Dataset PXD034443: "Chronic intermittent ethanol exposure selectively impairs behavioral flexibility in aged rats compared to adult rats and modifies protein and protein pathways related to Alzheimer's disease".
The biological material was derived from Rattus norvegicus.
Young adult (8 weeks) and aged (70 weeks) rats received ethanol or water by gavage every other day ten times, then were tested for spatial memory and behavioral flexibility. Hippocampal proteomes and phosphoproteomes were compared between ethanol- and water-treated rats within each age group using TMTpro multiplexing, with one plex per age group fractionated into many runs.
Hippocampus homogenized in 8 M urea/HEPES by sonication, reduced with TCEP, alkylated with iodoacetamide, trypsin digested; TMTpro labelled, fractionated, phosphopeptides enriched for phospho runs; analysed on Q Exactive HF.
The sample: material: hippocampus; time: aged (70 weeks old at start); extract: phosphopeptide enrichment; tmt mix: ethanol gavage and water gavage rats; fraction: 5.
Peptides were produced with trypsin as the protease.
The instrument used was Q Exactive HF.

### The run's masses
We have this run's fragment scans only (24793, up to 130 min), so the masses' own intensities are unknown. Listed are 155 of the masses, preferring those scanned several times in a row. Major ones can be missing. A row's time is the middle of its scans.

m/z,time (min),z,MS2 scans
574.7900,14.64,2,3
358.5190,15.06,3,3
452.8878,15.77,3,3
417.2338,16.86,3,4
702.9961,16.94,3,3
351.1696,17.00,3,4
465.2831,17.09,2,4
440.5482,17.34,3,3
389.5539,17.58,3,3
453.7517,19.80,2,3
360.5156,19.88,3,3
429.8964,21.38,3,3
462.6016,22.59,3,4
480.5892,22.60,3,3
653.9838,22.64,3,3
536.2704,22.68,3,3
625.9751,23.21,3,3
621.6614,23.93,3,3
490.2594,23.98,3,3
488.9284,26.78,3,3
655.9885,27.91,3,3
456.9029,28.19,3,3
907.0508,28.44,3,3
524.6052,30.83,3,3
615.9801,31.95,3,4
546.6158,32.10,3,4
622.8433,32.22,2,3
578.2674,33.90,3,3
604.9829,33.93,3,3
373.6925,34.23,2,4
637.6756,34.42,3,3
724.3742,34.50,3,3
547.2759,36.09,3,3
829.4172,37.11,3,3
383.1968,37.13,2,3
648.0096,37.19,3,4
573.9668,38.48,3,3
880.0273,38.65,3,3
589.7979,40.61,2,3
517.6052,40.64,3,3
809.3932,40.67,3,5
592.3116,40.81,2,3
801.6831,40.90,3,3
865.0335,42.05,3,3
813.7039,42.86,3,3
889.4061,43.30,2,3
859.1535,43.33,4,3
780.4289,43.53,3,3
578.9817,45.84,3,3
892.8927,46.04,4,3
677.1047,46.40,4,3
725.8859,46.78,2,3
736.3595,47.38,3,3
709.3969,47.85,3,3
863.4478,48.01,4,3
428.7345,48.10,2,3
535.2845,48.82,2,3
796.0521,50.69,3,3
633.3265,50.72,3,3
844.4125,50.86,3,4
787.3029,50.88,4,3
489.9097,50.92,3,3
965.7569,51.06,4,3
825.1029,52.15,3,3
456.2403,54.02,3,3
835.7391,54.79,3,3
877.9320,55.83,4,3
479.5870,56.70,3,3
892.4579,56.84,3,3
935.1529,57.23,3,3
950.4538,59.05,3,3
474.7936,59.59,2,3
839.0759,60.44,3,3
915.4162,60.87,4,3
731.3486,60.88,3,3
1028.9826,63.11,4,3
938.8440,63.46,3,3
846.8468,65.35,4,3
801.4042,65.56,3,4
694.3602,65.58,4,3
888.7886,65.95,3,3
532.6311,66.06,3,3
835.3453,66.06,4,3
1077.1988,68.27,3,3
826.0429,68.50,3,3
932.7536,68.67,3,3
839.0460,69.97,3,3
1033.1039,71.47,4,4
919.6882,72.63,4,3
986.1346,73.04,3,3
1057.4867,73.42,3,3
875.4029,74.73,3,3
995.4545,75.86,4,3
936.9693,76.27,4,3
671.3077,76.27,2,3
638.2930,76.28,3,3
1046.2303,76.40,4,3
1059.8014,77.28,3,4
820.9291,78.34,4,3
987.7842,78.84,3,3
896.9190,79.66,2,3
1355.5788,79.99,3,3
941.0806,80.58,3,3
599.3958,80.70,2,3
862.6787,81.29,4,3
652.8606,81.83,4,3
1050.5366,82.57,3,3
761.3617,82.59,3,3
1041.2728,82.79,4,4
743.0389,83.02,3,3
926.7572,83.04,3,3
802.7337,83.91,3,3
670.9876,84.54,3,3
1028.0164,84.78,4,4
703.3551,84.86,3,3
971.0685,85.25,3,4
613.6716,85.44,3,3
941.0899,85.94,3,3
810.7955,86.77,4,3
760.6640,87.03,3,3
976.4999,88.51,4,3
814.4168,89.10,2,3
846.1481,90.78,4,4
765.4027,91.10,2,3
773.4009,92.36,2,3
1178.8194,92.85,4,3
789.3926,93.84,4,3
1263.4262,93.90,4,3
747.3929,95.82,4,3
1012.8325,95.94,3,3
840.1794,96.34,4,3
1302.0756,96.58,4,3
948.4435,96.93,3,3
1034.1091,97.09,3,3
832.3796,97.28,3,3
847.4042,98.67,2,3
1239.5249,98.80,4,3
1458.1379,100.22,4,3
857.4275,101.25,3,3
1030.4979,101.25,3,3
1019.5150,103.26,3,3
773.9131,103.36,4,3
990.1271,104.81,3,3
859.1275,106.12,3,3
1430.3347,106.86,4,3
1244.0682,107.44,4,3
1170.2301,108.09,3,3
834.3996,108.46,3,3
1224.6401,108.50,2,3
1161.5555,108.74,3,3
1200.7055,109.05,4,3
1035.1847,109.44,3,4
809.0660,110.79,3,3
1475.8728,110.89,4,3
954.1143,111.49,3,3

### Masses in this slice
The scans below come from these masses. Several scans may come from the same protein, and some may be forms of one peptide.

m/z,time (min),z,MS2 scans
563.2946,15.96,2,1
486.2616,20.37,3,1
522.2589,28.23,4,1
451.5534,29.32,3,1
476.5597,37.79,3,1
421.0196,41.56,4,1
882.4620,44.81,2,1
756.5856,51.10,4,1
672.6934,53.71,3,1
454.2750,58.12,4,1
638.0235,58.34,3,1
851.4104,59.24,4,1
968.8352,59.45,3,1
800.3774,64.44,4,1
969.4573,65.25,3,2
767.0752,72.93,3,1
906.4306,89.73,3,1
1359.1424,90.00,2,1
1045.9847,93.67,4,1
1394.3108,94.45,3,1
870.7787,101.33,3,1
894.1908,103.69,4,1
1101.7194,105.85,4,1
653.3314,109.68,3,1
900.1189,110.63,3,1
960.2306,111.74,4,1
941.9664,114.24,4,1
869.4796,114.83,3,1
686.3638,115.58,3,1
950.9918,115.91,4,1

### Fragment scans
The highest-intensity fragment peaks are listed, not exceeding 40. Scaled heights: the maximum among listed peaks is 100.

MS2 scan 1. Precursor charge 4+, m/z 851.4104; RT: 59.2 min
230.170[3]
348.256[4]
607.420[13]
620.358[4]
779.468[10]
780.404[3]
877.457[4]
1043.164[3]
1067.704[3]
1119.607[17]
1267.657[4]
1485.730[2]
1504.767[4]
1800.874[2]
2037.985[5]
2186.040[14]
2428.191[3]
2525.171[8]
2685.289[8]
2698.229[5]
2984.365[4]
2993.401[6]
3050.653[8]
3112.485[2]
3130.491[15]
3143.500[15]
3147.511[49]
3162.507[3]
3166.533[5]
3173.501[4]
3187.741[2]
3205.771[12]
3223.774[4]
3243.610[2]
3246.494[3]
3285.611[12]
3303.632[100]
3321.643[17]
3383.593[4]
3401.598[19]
Marked peaks: 607.42 y2, 779.47 y4, 1119.61 y8, 1485.73 y11, 1800.87 y14, 620.36 b3, 877.46 b6, 1267.66 b9, 2037.99 y17-H3PO4, 2428.19 y20-H3PO4, 2685.29 y23-H3PO4, 1504.77 b12-H3PO4, 2186.04 b18-H3PO4, 2698.23 b24-H3PO4
Top hit: [TMTpro]-SLDGAEFSRPAS[Phospho]VSENHDAGPDGDK[TMTpro]R - likely, 80%; [TMTpro]-SLDGAEFSRPASVS[Phospho]ENHDAGPDGDK[TMTpro]R - long shot, 5%
Too few site-determining ions to place the modification firmly.
From: Band 4.1-like protein 1 (Epb41l1, Q9WTP0)

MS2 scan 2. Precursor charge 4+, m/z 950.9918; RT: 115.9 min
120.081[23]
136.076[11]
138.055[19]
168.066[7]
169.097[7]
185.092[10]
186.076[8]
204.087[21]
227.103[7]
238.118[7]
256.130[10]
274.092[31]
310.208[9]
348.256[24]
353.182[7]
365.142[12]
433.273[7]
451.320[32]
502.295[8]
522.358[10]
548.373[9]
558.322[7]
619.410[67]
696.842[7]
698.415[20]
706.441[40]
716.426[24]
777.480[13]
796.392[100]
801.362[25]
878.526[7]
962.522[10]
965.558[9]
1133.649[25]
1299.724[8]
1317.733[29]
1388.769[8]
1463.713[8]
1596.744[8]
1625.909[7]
Marked peaks: 451.32 y1, 522.36 y2, 619.41 y3, 310.21 y3^2+, 706.44 y4, 777.48 y5, 878.53 y6, 965.56 y7, 1133.65 y9, 1317.73 y11, 1388.77 y12, 433.27 b2, 796.39 b5, 1596.74 b13, 558.32 y9-H2O^2+, 1299.72 y11-H2O, 502.30 b3-H3PO4, 698.42 b5-H3PO4, 1463.71 b12-H2O, 169.10 internal AP, 185.09 internal PS, 227.10 internal PE, 238.12 internal APS-H2O, 256.13 internal APS, 353.18 internal APSP, 120.08 immonium F
Top hit: [TMTpro]-GAS[Phospho]PVPESSLTADLLSVDAFAAPSPASTASPAK[TMTpro] - very likely, 85%; something else - long shot, 15%
From: Synaptosome associated protein 91 (Snap91, F1LRK0)

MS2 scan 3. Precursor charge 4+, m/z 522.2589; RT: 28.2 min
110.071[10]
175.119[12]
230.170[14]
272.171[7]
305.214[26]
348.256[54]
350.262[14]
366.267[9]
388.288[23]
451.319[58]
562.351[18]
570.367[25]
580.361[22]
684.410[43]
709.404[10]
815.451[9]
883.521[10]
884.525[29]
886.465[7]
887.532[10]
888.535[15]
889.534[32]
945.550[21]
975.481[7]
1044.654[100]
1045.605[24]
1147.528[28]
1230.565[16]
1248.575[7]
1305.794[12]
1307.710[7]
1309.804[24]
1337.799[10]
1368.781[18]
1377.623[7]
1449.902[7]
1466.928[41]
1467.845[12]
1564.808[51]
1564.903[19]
Marked peaks: 451.32 y1, 580.36 y2, 709.40 y3, 570.37 b2, 684.41 b3, 815.45 b4, 975.48 b5, 1147.53 b7, 1248.58 b8, 1377.62 b9, 562.35 y2-H2O, 1230.57 b8-H2O, 110.07 immonium H, 305.21 intact tag
Top hit: K[TMTpro]HNMC[Carbamidomethyl]GDTEEEK[TMTpro] - near certain, 98%
From: Glutathione S-transferase Mu 5 (Gstm5, Q9Z1B2)

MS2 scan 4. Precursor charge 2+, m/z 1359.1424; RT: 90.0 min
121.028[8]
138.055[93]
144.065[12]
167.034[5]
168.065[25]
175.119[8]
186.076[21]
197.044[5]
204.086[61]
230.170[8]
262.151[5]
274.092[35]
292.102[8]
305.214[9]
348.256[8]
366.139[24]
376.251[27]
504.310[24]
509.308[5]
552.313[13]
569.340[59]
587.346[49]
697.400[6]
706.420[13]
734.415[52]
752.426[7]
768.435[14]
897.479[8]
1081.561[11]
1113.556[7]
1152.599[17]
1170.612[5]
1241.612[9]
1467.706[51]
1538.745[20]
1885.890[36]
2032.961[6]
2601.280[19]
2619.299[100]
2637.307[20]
Marked peaks: 175.12 y1, 262.15 y2, 569.34 y5, 697.40 y6, 768.44 y7, 897.48 y8, 1113.56 y10, 1241.61 y11, 1467.71 y13, 1538.75 y14, 1885.89 y17, 2032.96 y18, 376.25 b1, 504.31 b2, 552.31 y5-NH3, 587.35 b3-H3PO4, 734.42 b4-H3PO4, 1081.56 b7-H3PO4, 1152.60 b8-H3PO4, 348.26 a1, 305.21 intact tag
Top hit: [TMTpro]-AQT[Phospho]FPSYAPEQSEEAQPPLSR - near certain, 99%
From: Docking protein 6 (Dok6, F1M038)

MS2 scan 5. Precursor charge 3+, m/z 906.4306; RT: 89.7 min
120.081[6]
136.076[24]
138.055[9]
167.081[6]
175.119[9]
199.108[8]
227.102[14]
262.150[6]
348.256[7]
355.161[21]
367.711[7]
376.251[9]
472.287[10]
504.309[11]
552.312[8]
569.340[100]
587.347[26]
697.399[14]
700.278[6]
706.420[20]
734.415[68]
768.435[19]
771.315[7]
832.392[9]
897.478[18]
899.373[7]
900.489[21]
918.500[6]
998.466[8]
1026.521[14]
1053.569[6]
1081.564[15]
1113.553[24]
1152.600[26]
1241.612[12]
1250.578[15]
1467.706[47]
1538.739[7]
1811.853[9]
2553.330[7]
Same neutral mass as scan 4, at another charge and at about the same time. Recurring here: that scan's y5, y6, y7, y8, y10, y11, y13 and y14.
Marked peaks: 175.12 y1, 262.15 y2, 472.29 y4, 569.34 y5, 697.40 y6, 768.44 y7, 897.48 y8, 1026.52 y9, 1113.55 y10, 1241.61 y11, 1467.71 y13, 1538.74 y14, 376.25 b1, 504.31 b2, 832.39 b4, 1250.58 b8, 552.31 y5-NH3, 587.35 b3-H3PO4, 734.42 b4-H3PO4, 918.50 b6-H3PO4, 998.47 b6-H2O, 1081.56 b7-H3PO4, 1152.60 b8-H3PO4, 348.26 a1, 199.11 internal PE-CO, 227.10 internal PE, 355.16 internal PEQ, 700.28 internal PEQSEE, 120.08 immonium F, 136.08 immonium Y
Top hit: [TMTpro]-AQT[Phospho]FPSYAPEQSEEAQPPLSR - near certain, 99%
From: Docking protein 6 (Dok6, F1M038)

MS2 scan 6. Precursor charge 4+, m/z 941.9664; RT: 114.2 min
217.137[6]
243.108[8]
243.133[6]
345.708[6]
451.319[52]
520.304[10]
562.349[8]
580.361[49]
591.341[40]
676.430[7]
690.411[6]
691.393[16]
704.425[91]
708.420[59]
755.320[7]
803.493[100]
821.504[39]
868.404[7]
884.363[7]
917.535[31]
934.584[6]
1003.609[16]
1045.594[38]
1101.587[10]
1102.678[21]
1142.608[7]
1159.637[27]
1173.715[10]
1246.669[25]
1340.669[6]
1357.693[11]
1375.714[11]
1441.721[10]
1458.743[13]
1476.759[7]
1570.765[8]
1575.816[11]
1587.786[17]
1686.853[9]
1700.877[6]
Marked peaks: 451.32 y1, 580.36 y2, 708.42 y3, 821.50 y4, 934.58 y5, 1101.59 y6, 520.30 b2, 591.34 b3, 704.43 b4, 803.49 b5, 917.54 b6, 1045.59 b7, 1159.64 b8, 1246.67 b9, 1375.71 b10, 1476.76 b11, 562.35 y2-H2O, 690.41 y3-H2O, 691.39 y3-NH3, 345.71 y3-H2O^2+, 1003.61 y6-H3PO4, 1102.68 y7-H3PO4, 1173.72 y8-H3PO4, 1575.82 y12-H3PO4, 1142.61 b8-NH3, 1357.69 b10-H2O, 1458.74 b11-H2O, 1700.88 b13-H2O, 676.43 a4, 243.11 internal NQ, 243.13 internal EL
Top hit: [TMTpro]-SQAIVNQNSETELMLEGDDDAVS[Phospho]LLQEK[TMTpro] - near certain, 99%
From: Neurobeachin (Nbea, A0A8I6AP41)

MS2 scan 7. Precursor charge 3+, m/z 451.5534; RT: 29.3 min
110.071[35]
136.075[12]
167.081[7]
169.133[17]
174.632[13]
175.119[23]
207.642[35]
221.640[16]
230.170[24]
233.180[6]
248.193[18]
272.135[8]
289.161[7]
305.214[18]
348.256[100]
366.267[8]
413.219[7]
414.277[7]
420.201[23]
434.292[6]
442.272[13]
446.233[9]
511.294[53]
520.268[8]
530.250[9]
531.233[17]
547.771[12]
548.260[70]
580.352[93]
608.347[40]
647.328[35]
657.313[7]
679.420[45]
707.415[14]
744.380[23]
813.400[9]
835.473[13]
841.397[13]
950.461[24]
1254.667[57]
Marked peaks: 175.12 y1, 289.16 y2, 420.20 y3, 548.26 y4, 647.33 y5, 744.38 y6, 442.27 b1, 221.64 b1^2+, 272.14 y2-NH3, 530.25 y4-H2O, 531.23 y4-NH3, 813.40 y7-H3PO4, 511.29 b2-H3PO4, 608.35 b3-H3PO4, 707.42 b4-H3PO4, 835.47 b5-H3PO4, 414.28 a1, 110.07 immonium H, 305.21 intact tag
Top hit: [TMTpro]-HS[Phospho]PVQMNR - near certain, 99%
From: F-BAR domain only protein 2 (Fcho2, D3ZYR1)

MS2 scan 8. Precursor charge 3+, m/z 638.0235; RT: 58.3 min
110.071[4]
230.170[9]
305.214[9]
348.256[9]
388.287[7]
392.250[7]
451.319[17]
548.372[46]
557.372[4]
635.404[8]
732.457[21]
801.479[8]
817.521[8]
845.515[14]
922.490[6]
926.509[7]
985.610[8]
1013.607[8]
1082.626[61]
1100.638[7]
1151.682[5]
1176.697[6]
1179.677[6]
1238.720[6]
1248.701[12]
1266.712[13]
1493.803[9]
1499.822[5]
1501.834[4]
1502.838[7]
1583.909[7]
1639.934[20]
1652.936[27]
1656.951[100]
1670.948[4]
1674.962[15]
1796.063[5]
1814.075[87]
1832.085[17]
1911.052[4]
Marked peaks: 451.32 y1, 548.37 y2, 635.40 y3, 732.46 y4, 845.52 b5, 1013.61 b7, 801.48 y5-H3PO4, 557.37 b2-NH3, 1082.63 b8-H3PO4, 1179.68 b9-H3PO4, 1266.71 b10-H3PO4, 817.52 a5, 985.61 a7, 305.21 intact tag
Top hit: [TMTpro]-RLPSSPAS[Phospho]PSPK[TMTpro] - near certain, 98%
From: Band 4.1-like protein 1 (Epb41l1, Q9WTP0)

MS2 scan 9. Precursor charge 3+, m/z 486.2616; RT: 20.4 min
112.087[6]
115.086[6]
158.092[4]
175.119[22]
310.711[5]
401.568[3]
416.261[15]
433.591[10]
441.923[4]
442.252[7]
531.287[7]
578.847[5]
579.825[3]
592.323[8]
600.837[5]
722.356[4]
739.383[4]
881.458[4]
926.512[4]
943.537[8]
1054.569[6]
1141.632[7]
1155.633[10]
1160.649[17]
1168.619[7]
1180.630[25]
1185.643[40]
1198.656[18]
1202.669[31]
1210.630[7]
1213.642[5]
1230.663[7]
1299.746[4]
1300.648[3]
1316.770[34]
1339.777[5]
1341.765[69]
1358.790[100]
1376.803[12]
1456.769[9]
Marked peaks: 175.12 y1, 416.26 y3, 531.29 y4, 158.09 y1-NH3, 943.54 b6-H3PO4, 1456.77 precursor, 112.09 immonium R-NH3
Top hit: [TMTpro]-RAAS[Phospho]RDQLR - very likely, 90%
From: Tight junction protein 2 (Tjp2, A0ABK0LFN1)

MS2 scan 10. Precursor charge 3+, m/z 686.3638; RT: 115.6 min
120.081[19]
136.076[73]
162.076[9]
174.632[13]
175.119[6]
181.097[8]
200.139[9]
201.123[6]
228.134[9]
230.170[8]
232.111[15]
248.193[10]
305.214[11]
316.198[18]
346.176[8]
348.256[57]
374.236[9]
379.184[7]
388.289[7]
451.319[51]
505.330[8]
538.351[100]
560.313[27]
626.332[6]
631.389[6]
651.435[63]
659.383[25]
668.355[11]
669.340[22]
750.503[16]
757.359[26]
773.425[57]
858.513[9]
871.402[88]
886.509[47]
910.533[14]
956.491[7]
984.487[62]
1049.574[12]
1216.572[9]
Marked peaks: 451.32 y1, 538.35 y2, 651.44 y3, 750.50 y4, 910.53 y5, 757.36 b3, 871.40 b4, 984.49 b5, 560.31 b2-H3PO4, 659.38 b3-H3PO4, 773.43 b4-H3PO4, 886.51 b5-H3PO4, 1049.57 b6-H3PO4, 956.49 a5, 200.14 internal NL-CO, 201.12 internal LS, 228.13 internal NL, 136.08 immonium Y, 305.21 intact tag
Top hit: [TMTpro]-S[Phospho]WVNLYC[Carbamidomethyl]VLSK[TMTpro] - near certain, 99%
From: Spectrin, beta, non-erythrocytic 4 (Sptbn4, A0A0G2K677)

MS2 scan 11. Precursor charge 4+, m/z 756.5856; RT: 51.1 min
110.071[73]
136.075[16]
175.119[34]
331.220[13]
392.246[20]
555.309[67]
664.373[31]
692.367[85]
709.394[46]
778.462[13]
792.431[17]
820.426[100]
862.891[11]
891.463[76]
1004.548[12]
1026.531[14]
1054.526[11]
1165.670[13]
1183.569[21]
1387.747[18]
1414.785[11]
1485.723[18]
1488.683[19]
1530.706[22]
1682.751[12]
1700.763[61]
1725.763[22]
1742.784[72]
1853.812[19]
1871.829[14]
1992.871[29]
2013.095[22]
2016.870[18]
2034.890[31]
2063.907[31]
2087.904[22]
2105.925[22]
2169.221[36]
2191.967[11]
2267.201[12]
Marked peaks: 175.12 y1, 331.22 y2, 392.25 b1, 555.31 b2, 692.37 b3, 820.43 b4, 891.46 b5, 1054.53 b6, 1183.57 b7, 1530.71 y12-H3PO4, 1742.78 y14-H3PO4, 1871.83 y15-H3PO4, 2034.89 y16-H3PO4, 2105.93 y17-H3PO4, 664.37 a3, 792.43 a4, 1026.53 a6, 110.07 immonium H, 136.08 immonium Y
Top hit: [TMTpro]-SYHQAYEPDYEGRYSPS[Phospho]YDRR - toss-up, 50%; [TMTpro]-SYHQAYEPDYEGRYS[Phospho]PSYDRR - toss-up, 45%
Too few site-determining ions to place the modification firmly.
From: Tight junction protein 2 (Tjp2, A0ABK0LFN1)

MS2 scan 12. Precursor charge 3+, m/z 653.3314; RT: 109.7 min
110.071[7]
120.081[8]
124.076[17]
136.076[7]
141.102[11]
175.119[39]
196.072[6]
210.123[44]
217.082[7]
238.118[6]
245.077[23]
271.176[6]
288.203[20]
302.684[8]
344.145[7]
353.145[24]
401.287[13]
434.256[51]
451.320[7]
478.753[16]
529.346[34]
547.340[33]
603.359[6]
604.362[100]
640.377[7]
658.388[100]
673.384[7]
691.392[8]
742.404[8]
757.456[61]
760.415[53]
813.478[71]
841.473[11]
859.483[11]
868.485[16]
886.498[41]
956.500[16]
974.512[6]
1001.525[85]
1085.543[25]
Marked peaks: 175.12 y1, 288.20 y2, 401.29 y3, 529.35 y4, 658.39 y5, 757.46 y6, 886.50 y7, 1001.53 y8, 434.26 b1, 547.34 b2, 604.36 b3, 691.39 b4, 271.18 y2-NH3, 640.38 y5-H2O, 868.49 y7-H2O, 673.38 b4-H2O, 760.42 b5-H3PO4, 859.48 b6-H3PO4, 974.51 b7-H3PO4, 217.08 internal DE-CO, 245.08 internal DE, 344.15 internal VDE
Top hit: [TMTpro]-ELGSS[Phospho]VDEVEQLIR - very likely, 90%; [TMTpro]-ELGS[Phospho]SVDEVEQLIR - long shot, 10%
Too few site-determining ions to place the modification firmly.
From: Spectrin, beta, non-erythrocytic 4 (Sptbn4, A0A0G2K677)

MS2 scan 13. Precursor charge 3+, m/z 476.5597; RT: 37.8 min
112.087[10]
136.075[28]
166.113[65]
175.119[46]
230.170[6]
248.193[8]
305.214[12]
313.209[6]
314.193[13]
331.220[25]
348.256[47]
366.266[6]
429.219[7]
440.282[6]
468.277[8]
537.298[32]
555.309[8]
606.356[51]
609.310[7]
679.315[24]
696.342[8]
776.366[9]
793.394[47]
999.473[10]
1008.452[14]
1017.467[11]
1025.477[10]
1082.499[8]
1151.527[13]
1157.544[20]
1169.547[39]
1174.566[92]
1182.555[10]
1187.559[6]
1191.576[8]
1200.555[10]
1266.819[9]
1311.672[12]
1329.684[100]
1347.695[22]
Marked peaks: 175.12 y1, 331.22 y2, 166.11 y2^2+, 609.31 y4, 696.34 y5, 793.39 y6, 468.28 b1, 313.21 y2-H2O, 314.19 y2-NH3, 429.22 y3-NH3, 679.32 y5-NH3, 776.37 y6-NH3, 537.30 b2-H3PO4, 999.47 b6-H3PO4, 440.28 a1, 112.09 immonium R-NH3, 136.08 immonium Y, 305.21 intact tag
Top hit: [TMTpro]-YS[Phospho]PSYDRR - near certain, 99%
From: Tight junction protein 2 (Tjp2, A0ABK0LFN1)

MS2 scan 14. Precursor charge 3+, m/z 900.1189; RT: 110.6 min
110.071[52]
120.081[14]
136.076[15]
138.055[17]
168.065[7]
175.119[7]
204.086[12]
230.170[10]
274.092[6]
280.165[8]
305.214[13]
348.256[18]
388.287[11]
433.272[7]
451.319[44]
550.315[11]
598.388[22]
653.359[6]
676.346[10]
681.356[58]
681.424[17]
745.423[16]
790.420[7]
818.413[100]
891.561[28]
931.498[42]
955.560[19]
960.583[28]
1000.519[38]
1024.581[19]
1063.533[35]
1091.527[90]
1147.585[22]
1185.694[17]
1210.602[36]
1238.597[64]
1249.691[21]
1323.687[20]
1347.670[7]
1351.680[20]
Marked peaks: 451.32 y1, 598.39 y2, 745.42 y3, 955.56 y5, 1347.67 y8, 550.32 b3, 681.36 b4, 818.41 b5, 931.50 b6, 1091.53 b7, 1238.60 b8, 1351.68 b9, 676.35 b9^2+, 681.42 y3-CH4SO, 891.56 y5-CH4SO, 1024.58 y6-H3PO4, 1249.69 y8-H3PO4, 653.36 a4, 790.42 a5, 1063.53 a7, 1210.60 a8, 1323.69 a9, 110.07 immonium H, 120.08 immonium F, 305.21 intact tag
Top hit: [TMTpro]-SSAMHLC[Carbamidomethyl]FLPQS[Phospho]PLM[Oxidation]FK[TMTpro] - near certain, 99%
From: Neurobeachin (Nbea, A0A8I6AP41)

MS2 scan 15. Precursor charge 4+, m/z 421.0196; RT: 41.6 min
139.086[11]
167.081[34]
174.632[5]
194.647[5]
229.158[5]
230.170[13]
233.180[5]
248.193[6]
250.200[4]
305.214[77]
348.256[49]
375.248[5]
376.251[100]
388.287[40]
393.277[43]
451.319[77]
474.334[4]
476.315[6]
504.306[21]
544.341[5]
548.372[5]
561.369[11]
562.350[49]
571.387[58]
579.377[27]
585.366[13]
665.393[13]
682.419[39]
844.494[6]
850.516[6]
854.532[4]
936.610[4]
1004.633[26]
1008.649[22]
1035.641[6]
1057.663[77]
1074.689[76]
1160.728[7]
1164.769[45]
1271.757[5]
Marked peaks: 451.32 y1, 579.38 y2, 376.25 b1, 504.31 b2, 936.61 b3, 561.37 y2-H2O, 562.35 y2-NH3, 1160.73 y5-NH3, 348.26 a1, 476.32 a2, 305.21 intact tag
Top hit: [TMTpro]-AQK[TMTpro]S[Dehydrated]PQK[TMTpro] - very likely, 90%
From: Band 4.1-like protein 1 (Epb41l1, Q9WTP0)

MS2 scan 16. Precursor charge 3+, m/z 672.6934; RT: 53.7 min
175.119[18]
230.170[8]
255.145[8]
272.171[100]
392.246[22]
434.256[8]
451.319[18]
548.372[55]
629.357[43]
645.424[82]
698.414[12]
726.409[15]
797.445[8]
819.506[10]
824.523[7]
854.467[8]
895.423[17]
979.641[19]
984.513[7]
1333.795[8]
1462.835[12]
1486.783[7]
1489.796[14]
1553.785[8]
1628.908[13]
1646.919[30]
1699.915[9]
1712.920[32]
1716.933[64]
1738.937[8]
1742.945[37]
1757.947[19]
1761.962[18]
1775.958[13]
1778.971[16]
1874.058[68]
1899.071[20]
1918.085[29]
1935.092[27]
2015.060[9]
Marked peaks: 175.12 y1, 272.17 y2, 434.26 b1, 979.64 b3, 1333.80 b6, 1462.84 b7, 255.15 y2-NH3, 1646.92 b9-H3PO4
Top hit: [TMTpro]-ELK[TMTpro]PEQETT[Phospho]PR - very likely, 90%; [TMTpro]-ELK[TMTpro]PEQET[Phospho]TPR - long shot, 10%
Too few site-determining ions to place the modification firmly.
From: Band 4.1-like protein 1 (Epb41l1, Q9WTP0)

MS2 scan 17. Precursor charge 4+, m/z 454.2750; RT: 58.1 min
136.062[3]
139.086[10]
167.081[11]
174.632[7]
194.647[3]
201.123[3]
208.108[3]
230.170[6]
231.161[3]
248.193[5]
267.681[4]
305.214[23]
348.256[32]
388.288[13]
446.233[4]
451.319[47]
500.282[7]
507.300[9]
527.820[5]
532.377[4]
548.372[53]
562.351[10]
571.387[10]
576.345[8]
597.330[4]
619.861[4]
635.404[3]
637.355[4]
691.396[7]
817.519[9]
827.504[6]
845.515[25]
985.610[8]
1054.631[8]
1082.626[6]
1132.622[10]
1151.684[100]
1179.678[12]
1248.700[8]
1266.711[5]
Against scan 8, the neutral mass is about 97.98 Da lighter. Recurring here: that scan's b5, y1, y2 and y3.
Marked peaks: 451.32 y1, 548.37 y2, 635.40 y3, 231.16 b1^2+, 845.52 b5, 1082.63 b8, 1179.68 b9, 1266.71 b10, 827.50 b5-H2O, 1248.70 b10-H2O, 817.52 a5, 1054.63 a8, 1151.68 a9, 305.21 intact tag
Top hit: [TMTpro]-RLPSSPAS[Dehydrated]PSPK[TMTpro] - very likely, 85%; something else - long shot, 15%
From: Band 4.1-like protein 1 (Epb41l1, Q9WTP0)

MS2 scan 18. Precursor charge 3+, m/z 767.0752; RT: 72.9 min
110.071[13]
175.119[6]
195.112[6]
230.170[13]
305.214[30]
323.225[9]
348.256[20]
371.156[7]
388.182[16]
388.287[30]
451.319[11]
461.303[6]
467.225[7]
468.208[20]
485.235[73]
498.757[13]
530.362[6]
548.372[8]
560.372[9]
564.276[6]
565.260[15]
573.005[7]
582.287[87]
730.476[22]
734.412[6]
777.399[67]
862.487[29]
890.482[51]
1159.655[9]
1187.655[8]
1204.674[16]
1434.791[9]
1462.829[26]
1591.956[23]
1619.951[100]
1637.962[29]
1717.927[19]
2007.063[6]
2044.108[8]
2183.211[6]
Marked peaks: 388.18 y4, 485.24 y5, 582.29 y6, 1717.93 b9, 371.16 y4-NH3, 467.23 y5-H2O, 468.21 y5-NH3, 564.28 y6-H2O, 565.26 y6-NH3, 777.40 b4-H3PO4, 890.48 b5-H3PO4, 1187.66 b8-H3PO4, 1619.95 b9-H3PO4, 734.41 precursor-H3PO4^3+, 195.11 internal PP, 530.36 internal K[TMTpro]P, 730.48 internal PSIK[TMTpro], 305.21 intact tag
Top hit: [TMTpro]-RSC[Carbamidomethyl]S[Phospho]IPSIK[TMTpro]PPPGTN - likely, 65%; [TMTpro]-RS[Phospho]C[Carbamidomethyl]SIPSIK[TMTpro]PPPGTN - long shot, 15%; [TMTpro]-RSC[Carbamidomethyl]SIPS[Phospho]IK[TMTpro]PPPGTN - long shot, 5%
Too few site-determining ions to place the modification firmly.
From: RCG34143 (Krt222, A6HIX3)

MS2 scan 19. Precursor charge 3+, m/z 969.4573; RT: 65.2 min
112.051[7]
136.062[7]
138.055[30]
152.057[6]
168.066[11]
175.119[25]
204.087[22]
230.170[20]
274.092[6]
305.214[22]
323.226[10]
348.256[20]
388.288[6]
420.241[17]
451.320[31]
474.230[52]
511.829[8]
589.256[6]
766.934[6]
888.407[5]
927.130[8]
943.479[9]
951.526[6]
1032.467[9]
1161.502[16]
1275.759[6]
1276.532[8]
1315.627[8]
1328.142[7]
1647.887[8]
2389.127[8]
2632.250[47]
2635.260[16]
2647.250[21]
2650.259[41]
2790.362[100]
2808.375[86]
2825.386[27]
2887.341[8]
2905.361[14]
Marked peaks: 175.12 y1, 474.23 y4, 589.26 y5, 888.41 y8, 1032.47 y10, 1161.50 y11, 1276.53 y12, 420.24 b1, 511.83 b4^2+, 2389.13 y20-H3PO4, 1275.76 b7-H3PO4, 766.93 b9-H3PO4^2+, 1647.89 b10-H3PO4, 305.21 intact tag
Top hit: [TMTpro]-DLK[TMTpro]GPSS[Phospho]QEDESGGIEDSPDR - toss-up, 55%; [TMTpro]-DLK[TMTpro]GPS[Phospho]SQEDESGGIEDSPDR - toss-up, 45%
Too few site-determining ions to place the modification firmly.
From: Band 4.1-like protein 1 (Epb41l1, Q9WTP0)

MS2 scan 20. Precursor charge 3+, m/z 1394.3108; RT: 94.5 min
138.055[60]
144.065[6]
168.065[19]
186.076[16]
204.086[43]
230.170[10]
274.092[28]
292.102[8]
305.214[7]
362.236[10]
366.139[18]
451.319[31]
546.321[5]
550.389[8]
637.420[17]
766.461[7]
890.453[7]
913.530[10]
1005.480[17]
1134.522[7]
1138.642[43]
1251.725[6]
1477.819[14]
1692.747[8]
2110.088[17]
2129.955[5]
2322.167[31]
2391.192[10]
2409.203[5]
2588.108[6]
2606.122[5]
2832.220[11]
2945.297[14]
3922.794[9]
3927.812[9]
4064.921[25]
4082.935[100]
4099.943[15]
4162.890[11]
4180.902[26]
Marked peaks: 451.32 y1, 550.39 y2, 637.42 y3, 766.46 y4, 913.53 y5, 1138.64 y7, 1251.73 y8, 1477.82 y10, 2110.09 y16, 2322.17 y18, 362.24 b1, 546.32 b3, 890.45 b6, 1005.48 b7, 1134.52 b8, 1692.75 b14, 2391.19 y19-H3PO4, 2129.96 b18-H3PO4, 2606.12 b23-H3PO4, 2832.22 b25-H3PO4, 2945.30 b26-H3PO4, 4180.90 precursor, 305.21 intact tag
Top hit: [TMTpro]-GPSSQEDESGGIEDS[Phospho]PDRGAC[Carbamidomethyl]STPELPQFESVK[TMTpro] - very likely, 90%
From: Band 4.1-like protein 1 (Epb41l1, Q9WTP0)

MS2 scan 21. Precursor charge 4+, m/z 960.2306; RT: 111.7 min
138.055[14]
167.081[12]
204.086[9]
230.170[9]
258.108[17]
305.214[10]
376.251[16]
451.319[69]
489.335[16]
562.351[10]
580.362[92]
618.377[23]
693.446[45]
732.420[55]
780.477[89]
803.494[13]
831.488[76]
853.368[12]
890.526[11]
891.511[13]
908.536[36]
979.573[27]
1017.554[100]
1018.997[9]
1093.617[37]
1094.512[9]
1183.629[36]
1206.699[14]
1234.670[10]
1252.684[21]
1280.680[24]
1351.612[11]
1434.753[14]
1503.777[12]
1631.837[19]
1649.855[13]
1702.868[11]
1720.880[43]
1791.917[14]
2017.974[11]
Marked peaks: 451.32 y1, 580.36 y2, 693.45 y3, 780.48 y4, 908.54 y5, 979.57 y6, 1093.62 y7, 1206.70 y8, 376.25 b1, 489.34 b2, 618.38 b3, 732.42 b4, 831.49 b5, 1017.55 b7, 562.35 y2-H2O, 890.53 y5-H2O, 891.51 y5-NH3, 1183.63 b9-H3PO4, 1280.68 b10-H3PO4, 1434.75 b12-H3PO4, 1649.86 b14-H3PO4, 1720.88 b15-H3PO4, 1791.92 b16-H3PO4, 803.49 a5, 258.11 internal QE, 305.21 intact tag
Top hit: [TMTpro]-ALENVEGPS[Phospho]PPGSQAAEDLQQEINAQSLEK[TMTpro] - very likely, 95%
From: Phosphatidylinositol 3,4,5-trisphosphate-dependent Rac exchanger 1 protein (Prex1, A0A8I6GLR6)

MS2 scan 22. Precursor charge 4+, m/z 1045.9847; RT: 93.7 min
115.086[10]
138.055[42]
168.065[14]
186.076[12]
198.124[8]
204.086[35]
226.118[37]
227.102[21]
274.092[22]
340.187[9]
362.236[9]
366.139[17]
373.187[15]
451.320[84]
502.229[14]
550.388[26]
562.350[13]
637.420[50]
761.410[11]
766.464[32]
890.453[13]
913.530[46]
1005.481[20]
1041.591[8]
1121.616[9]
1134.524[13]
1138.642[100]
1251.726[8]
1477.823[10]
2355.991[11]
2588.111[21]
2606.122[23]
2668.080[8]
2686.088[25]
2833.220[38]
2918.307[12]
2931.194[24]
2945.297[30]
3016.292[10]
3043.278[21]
The same neutral mass as scan 20, at another charge. Recurring here: scan 20's y1, y2, y3, y4, y5, y7, y8 and y10.
Marked peaks: 451.32 y1, 550.39 y2, 637.42 y3, 766.46 y4, 913.53 y5, 1041.59 y6, 1138.64 y7, 1251.73 y8, 1477.82 y10, 362.24 b1, 761.41 b5, 890.45 b6, 1005.48 b7, 1134.52 b8, 2355.99 b20, 3043.28 b26, 1121.62 y7-NH3, 2606.12 b23-H3PO4, 2686.09 b23-H2O, 2945.30 b26-H3PO4, 198.12 internal PQ-CO, 226.12 internal PQ, 227.10 internal PE, 340.19 internal PEL, 373.19 internal PQF, 502.23 internal PQFE
Top hit: [TMTpro]-GPSSQEDESGGIEDS[Phospho]PDRGAC[Carbamidomethyl]STPELPQFESVK[TMTpro] - toss-up, 60%; [TMTpro]-GPSSQEDES[Phospho]GGIEDSPDRGAC[Carbamidomethyl]STPELPQFESVK[TMTpro] - long shot, 15%; [TMTpro]-GPSSQEDESGGIEDSPDRGAC[Carbamidomethyl]ST[Phospho]PELPQFESVK[TMTpro] - long shot, 10%; [TMTpro]-GPSSQEDESGGIEDSPDRGAC[Carbamidomethyl]S[Phospho]TPELPQFESVK[TMTpro] - long shot, 5%
Too few site-determining ions to place the modification firmly.
From: Band 4.1-like protein 1 (Epb41l1, Q9WTP0)

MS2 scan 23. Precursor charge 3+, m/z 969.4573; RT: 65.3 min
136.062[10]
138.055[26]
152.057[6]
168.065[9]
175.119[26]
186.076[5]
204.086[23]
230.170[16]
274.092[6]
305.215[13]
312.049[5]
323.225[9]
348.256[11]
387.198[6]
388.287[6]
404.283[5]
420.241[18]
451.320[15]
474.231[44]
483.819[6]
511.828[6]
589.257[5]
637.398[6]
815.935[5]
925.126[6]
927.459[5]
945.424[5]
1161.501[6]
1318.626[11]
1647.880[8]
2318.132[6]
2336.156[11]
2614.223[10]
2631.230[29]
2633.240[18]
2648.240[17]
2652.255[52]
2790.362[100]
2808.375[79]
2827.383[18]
Marked peaks: 175.12 y1, 387.20 y3, 474.23 y4, 589.26 y5, 945.42 y9, 1161.50 y11, 420.24 b1, 511.83 b4^2+, 1647.88 b10-H3PO4, 305.22 intact tag
Top hit: [TMTpro]-DLK[TMTpro]GPSS[Phospho]QEDESGGIEDSPDR - toss-up, 45%; [TMTpro]-DLK[TMTpro]GPS[Phospho]SQEDESGGIEDSPDR - toss-up, 40%; something else - long shot, 15%
Too few site-determining ions to place the modification firmly.
From: Band 4.1-like protein 1 (Epb41l1, Q9WTP0)

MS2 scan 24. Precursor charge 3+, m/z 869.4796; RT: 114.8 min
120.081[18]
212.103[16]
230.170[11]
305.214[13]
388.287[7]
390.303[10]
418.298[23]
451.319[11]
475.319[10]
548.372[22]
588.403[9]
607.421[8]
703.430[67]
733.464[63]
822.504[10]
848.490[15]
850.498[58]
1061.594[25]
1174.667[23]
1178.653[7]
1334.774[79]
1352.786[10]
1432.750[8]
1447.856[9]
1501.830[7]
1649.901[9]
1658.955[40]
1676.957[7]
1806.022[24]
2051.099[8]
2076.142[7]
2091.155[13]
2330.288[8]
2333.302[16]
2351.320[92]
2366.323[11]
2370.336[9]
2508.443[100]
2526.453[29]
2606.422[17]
Marked peaks: 451.32 y1, 607.42 y2, 1432.75 y9, 418.30 b1, 475.32 b2, 588.40 b3, 703.43 b4, 850.50 b5, 1061.59 b7, 1174.67 b8, 733.46 y4-H3PO4, 848.49 y5-H3PO4, 1334.77 y9-H3PO4, 1447.86 y10-H3PO4, 1658.96 y12-H3PO4, 1806.02 y13-H3PO4, 2091.16 y16-H3PO4, 390.30 a1, 822.50 a5, 2606.42 precursor, 212.10 internal PN, 120.08 immonium F, 305.21 intact tag
Top hit: [TMTpro]-LGLDFPNLPYLIDGS[Phospho]RK[TMTpro] - near certain, 99%
From: Glutathione S-transferase Mu 1 (Gstm1, P04905)

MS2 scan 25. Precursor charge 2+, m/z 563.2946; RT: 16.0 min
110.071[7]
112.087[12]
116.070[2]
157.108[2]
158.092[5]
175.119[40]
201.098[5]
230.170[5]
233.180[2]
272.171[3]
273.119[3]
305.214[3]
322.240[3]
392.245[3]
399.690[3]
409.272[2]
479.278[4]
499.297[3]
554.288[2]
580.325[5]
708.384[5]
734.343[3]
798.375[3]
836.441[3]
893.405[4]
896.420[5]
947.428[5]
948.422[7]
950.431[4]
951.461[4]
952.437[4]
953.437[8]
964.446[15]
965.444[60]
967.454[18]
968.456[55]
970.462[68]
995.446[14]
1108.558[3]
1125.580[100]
Marked peaks: 175.12 y1, 734.34 y6, 392.25 b1, 479.28 b2, 580.33 b3, 708.38 b4, 836.44 b5, 951.46 b6, 157.11 y1-H2O, 158.09 y1-NH3, 273.12 y2-NH3, 554.29 precursor-H2O^2+, 1125.58 precursor, 112.09 immonium R-NH3, 305.21 intact tag
Top hit: [TMTpro]-SSTQQDR - near certain, 99%
From: Neurobeachin (Nbea, A0A8I6AP41)

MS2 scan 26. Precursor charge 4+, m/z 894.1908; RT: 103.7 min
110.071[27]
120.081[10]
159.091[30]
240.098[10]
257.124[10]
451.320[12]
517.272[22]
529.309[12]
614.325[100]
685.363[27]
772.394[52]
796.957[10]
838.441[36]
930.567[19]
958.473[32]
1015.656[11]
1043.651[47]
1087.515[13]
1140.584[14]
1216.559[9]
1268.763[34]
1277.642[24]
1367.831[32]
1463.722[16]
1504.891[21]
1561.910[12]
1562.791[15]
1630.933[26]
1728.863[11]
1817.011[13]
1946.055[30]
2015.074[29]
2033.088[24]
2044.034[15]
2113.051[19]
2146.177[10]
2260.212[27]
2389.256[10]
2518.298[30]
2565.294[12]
Marked peaks: 517.27 y5, 614.33 y6, 685.36 y7, 772.39 y8, 958.47 y9, 1087.52 y10, 1216.56 y11, 930.57 b6, 1043.65 b7, 1268.76 b9, 1367.83 b10, 1504.89 b11, 1561.91 b12, 2044.03 b15, 1630.93 b13-H3PO4, 1817.01 b14-H3PO4, 1946.06 b15-H3PO4, 2033.09 b16-H3PO4, 2113.05 b16-H2O, 2146.18 b17-H3PO4, 2260.21 b18-H3PO4, 2389.26 b19-H3PO4, 2518.30 b20-H3PO4, 1015.66 a7, 110.07 immonium H, 159.09 immonium W
Top hit: [TMTpro]-RELAGVLPQVHGS[Phospho]WESLNEEWSAPPASSR - likely, 75%; [TMTpro]-RELAGVLPQVHGSWES[Phospho]LNEEWSAPPASSR - long shot, 20%
Too few site-determining ions to place the modification firmly.
From: Cdc42 effector protein 1 (Cdc42ep1, A1A5P0)

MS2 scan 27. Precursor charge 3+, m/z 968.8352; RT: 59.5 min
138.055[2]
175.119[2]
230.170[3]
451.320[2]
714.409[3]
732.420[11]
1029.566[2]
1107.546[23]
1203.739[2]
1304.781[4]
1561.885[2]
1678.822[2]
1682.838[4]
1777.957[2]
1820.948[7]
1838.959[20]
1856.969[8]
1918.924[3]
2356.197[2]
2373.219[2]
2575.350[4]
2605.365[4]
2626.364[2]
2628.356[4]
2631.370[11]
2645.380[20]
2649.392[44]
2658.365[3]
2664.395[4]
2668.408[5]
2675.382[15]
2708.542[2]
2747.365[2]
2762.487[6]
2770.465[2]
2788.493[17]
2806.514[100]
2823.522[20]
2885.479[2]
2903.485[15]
Marked peaks: 451.32 y1, 1203.74 y8, 1304.78 y9, 1561.89 y11, 1777.96 y13, 1029.57 b6-H3PO4, 2356.20 b18-H3PO4
Top hit: [TMTpro]-IERQES[Phospho]SEQETPTRGELVK[TMTpro] - likely, 80%; [TMTpro]-IERQESS[Phospho]EQETPTRGELVK[TMTpro] - long shot, 10%
Too few site-determining ions to place the modification firmly.
From: Spectrin, beta, non-erythrocytic 4 (Sptbn4, A0A0G2K677)

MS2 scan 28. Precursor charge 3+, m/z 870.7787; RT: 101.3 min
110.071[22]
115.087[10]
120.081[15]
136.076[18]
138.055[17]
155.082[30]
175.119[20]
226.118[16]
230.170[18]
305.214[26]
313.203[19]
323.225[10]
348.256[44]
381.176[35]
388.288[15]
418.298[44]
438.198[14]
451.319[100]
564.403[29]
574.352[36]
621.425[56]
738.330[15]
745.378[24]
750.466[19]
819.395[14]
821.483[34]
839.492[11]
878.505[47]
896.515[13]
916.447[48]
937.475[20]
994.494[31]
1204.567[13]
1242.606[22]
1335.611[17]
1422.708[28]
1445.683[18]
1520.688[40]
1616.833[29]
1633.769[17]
Marked peaks: 451.32 y1, 564.40 y2, 621.43 y3, 750.47 y4, 1616.83 y12, 418.30 b1, 937.48 b6, 994.49 b7, 574.35 b3-H3PO4, 839.49 b6-H3PO4, 896.52 b7-H3PO4, 226.12 internal PAG, 381.18 internal PPAD, 305.21 intact tag
Top hit: [TMTpro]-ISS[Phospho]PPAGPPADLEDEEGLK[TMTpro] - very likely, 90%; [TMTpro]-IS[Phospho]SPPAGPPADLEDEEGLK[TMTpro] - long shot, 10%
Too few site-determining ions to place the modification firmly.
From: GRB10 interacting GYF protein 1 (Gigyf1, A0ABK0LD97)

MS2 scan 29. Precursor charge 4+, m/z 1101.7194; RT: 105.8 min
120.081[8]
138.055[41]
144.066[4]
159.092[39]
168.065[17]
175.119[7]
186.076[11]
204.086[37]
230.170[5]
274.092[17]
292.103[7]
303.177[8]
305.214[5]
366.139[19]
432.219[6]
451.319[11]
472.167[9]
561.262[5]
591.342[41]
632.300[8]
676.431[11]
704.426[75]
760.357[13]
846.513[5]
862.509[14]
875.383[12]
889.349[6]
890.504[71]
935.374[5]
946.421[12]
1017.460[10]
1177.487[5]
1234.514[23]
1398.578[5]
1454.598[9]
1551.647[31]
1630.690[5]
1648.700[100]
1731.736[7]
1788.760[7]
Marked peaks: 175.12 y1, 303.18 y2, 432.22 y3, 561.26 y4, 632.30 y5, 760.36 y6, 875.38 y7, 946.42 y8, 1017.46 y9, 1177.49 y10, 1234.51 y11, 1454.60 y13, 1551.65 y14, 1648.70 y15, 591.34 b3, 704.43 b4, 890.50 b5, 1630.69 y15-H2O, 1731.74 y16-H3PO4, 1788.76 y17-H3PO4, 676.43 a4, 862.51 a5, 472.17 internal PSDGD, 120.08 immonium F, 159.09 immonium W, 305.21 intact tag
Top hit: [TMTpro]-TGQIWPSDGDSTFQGEADSSFGT[Phospho]PPGYGC[Carbamidomethyl]AADQAEEQR - toss-up, 50%; [TMTpro]-TGQIWPS[Phospho]DGDSTFQGEADSSFGTPPGYGC[Carbamidomethyl]AADQAEEQR - long shot, 15%; [TMTpro]-TGQIWPSDGDS[Phospho]TFQGEADSSFGTPPGYGC[Carbamidomethyl]AADQAEEQR - long shot, 10%; [TMTpro]-TGQIWPSDGDSTFQGEADS[Phospho]SFGTPPGYGC[Carbamidomethyl]AADQAEEQR - long shot, 10%; something else - long shot, 15%
Too few site-determining ions to place the modification firmly.
From: Breakpoint cluster region protein (Bcr, F1LXF1)

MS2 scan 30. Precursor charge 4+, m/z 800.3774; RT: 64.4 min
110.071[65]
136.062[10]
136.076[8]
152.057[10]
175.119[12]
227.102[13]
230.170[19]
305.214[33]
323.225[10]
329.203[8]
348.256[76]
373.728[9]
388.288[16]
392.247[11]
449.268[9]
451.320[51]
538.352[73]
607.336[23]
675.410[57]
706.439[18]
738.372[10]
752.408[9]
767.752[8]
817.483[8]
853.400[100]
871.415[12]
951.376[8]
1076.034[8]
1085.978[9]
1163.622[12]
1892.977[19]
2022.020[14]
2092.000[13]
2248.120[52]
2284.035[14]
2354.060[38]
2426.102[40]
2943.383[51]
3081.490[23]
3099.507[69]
Marked peaks: 451.32 y1, 538.35 y2, 675.41 y3, 373.73 y4^2+, 817.48 y5, 1892.98 y13, 2022.02 y14, 1076.03 y15^2+, 2248.12 y16, 449.27 b2, 951.38 b6, 329.20 y3-H2O^2+, 738.37 b5-H3PO4, 853.40 b6-H3PO4, 1085.98 b16-H3PO4^2+, 2284.04 b17-H3PO4, 2426.10 b19-H3PO4, 227.10 internal PE, 110.07 immonium H, 136.08 immonium Y, 305.21 intact tag
Top hit: [TMTpro]-GSYGS[Phospho]DPEEEEEYRQQLAAHSK[TMTpro] - very likely, 95%
From: Tight junction protein 2 (Tjp2, A0ABK0LFN1)

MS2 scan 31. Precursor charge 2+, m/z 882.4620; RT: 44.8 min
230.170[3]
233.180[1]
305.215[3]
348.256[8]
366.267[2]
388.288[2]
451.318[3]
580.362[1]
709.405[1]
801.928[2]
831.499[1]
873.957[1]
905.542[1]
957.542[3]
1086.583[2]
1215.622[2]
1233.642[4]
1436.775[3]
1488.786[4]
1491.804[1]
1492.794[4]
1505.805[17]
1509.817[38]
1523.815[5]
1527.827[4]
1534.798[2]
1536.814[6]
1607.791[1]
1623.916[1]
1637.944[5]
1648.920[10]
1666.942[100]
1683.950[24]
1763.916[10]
Marked peaks: 451.32 y1, 580.36 y2, 709.41 y3, 831.50 b5, 957.54 b7-H3PO4, 1086.58 b8-H3PO4, 1215.62 b9-H3PO4, 348.26 a1, 873.96 precursor-NH3^2+, 1763.92 precursor, 305.22 intact tag
Top hit: [TMTpro]-AGLREGS[Phospho]EEK[TMTpro] - very likely, 90%
From: Band 4.1-like protein 1 (Epb41l1, Q9WTP0)

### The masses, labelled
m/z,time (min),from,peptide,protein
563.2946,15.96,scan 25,[TMTpro]-SSTQQDR,Nbea
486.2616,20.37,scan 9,[TMTpro]-RAAS[Phospho]RDQLR,Tjp2
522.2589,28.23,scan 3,K[TMTpro]HNMC[Carbamidomethyl]GDTEEEK[TMTpro],Gstm5
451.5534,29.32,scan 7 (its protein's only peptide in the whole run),[TMTpro]-HS[Phospho]PVQMNR,Fcho2 (rests on one peptide)
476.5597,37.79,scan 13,[TMTpro]-YS[Phospho]PSYDRR,Tjp2
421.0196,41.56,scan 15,[TMTpro]-AQK[TMTpro]S[Dehydrated]PQK[TMTpro],Epb41l1
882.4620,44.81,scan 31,[TMTpro]-AGLREGS[Phospho]EEK[TMTpro],Epb41l1
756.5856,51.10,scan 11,[TMTpro]-SYHQAYEPDYEGRYSPS[Phospho]YDRR (site uncertain),Tjp2
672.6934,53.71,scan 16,[TMTpro]-ELK[TMTpro]PEQETT[Phospho]PR (site uncertain),Epb41l1
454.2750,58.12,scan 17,[TMTpro]-RLPSSPAS[Dehydrated]PSPK[TMTpro],Epb41l1
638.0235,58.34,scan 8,[TMTpro]-RLPSSPAS[Phospho]PSPK[TMTpro],Epb41l1
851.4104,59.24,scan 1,[TMTpro]-SLDGAEFSRPAS[Phospho]VSENHDAGPDGDK[TMTpro]R (site uncertain),Epb41l1
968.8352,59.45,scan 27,[TMTpro]-IERQES[Phospho]SEQETPTRGELVK[TMTpro] (site uncertain),Sptbn4
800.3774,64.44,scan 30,[TMTpro]-GSYGS[Phospho]DPEEEEEYRQQLAAHSK[TMTpro],Tjp2
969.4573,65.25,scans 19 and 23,[TMTpro]-DLK[TMTpro]GPSS[Phospho]QEDESGGIEDSPDR (site uncertain),Epb41l1
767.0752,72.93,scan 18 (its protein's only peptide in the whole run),[TMTpro]-RSC[Carbamidomethyl]S[Phospho]IPSIK[TMTpro]PPPGTN (site uncertain),Krt222 (rests on one peptide)
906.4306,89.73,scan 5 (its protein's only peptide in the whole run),[TMTpro]-AQT[Phospho]FPSYAPEQSEEAQPPLSR,Dok6 (rests on one peptide)
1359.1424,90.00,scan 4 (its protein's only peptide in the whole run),[TMTpro]-AQT[Phospho]FPSYAPEQSEEAQPPLSR,Dok6 (rests on one peptide)
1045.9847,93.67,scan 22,[TMTpro]-GPSSQEDESGGIEDS[Phospho]PDRGAC[Carbamidomethyl]STPELPQFESVK[TMTpro] (site uncertain),Epb41l1
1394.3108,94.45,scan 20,[TMTpro]-GPSSQEDESGGIEDS[Phospho]PDRGAC[Carbamidomethyl]STPELPQFESVK[TMTpro],Epb41l1
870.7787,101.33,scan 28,[TMTpro]-ISS[Phospho]PPAGPPADLEDEEGLK[TMTpro] (site uncertain),Gigyf1
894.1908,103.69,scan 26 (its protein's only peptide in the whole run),[TMTpro]-RELAGVLPQVHGS[Phospho]WESLNEEWSAPPASSR (site uncertain),Cdc42ep1 (rests on one peptide)
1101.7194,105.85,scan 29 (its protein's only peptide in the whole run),[TMTpro]-TGQIWPSDGDSTFQGEADSSFGT[Phospho]PPGYGC[Carbamidomethyl]AADQAEEQR (site uncertain),Bcr (rests on one peptide)
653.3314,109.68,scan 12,[TMTpro]-ELGSS[Phospho]VDEVEQLIR (site uncertain),Sptbn4
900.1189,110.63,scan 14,[TMTpro]-SSAMHLC[Carbamidomethyl]FLPQS[Phospho]PLM[Oxidation]FK[TMTpro],Nbea
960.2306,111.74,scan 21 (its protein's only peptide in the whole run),[TMTpro]-ALENVEGPS[Phospho]PPGSQAAEDLQQEINAQSLEK[TMTpro],Prex1 (rests on one peptide)
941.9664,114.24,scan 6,[TMTpro]-SQAIVNQNSETELMLEGDDDAVS[Phospho]LLQEK[TMTpro],Nbea
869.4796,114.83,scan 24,[TMTpro]-LGLDFPNLPYLIDGS[Phospho]RK[TMTpro],Gstm1
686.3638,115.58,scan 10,[TMTpro]-S[Phospho]WVNLYC[Carbamidomethyl]VLSK[TMTpro],Sptbn4
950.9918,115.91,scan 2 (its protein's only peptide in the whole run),[TMTpro]-GAS[Phospho]PVPESSLTADLLSVDAFAAPSPASTASPAK[TMTpro],Snap91 (rests on one peptide)

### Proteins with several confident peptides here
- Scans 1, 8, 15, 16, 17, 19, 20, 22, 23 and 31: 7 peptides of Band 4.1-like protein 1 (Epb41l1, Q9WTP0). These scans cover residues 83-89, 430-455, 481-491, 537-548, 558-567 and 660-695 of its 879 residues.
- Scans 6, 14 and 25: 3 peptides of Neurobeachin (Nbea, A0A8I6AP41). These scans cover residues 1285-1291, 2105-2132 and 2574-2590 of its 2956 residues.
- Scans 9, 11, 13 and 30: 4 peptides of Tight junction protein 2 (Tjp2, A0ABK0LFN1). These scans cover residues 293-313, 1023-1031 and 1198-1219 of its 1234 residues.
- Scans 10, 12 and 27: 3 peptides of Spectrin, beta, non-erythrocytic 4 (Sptbn4, A0A0G2K677). These scans cover residues 2119-2132, 2344-2362 and 2486-2496 of its 2609 residues.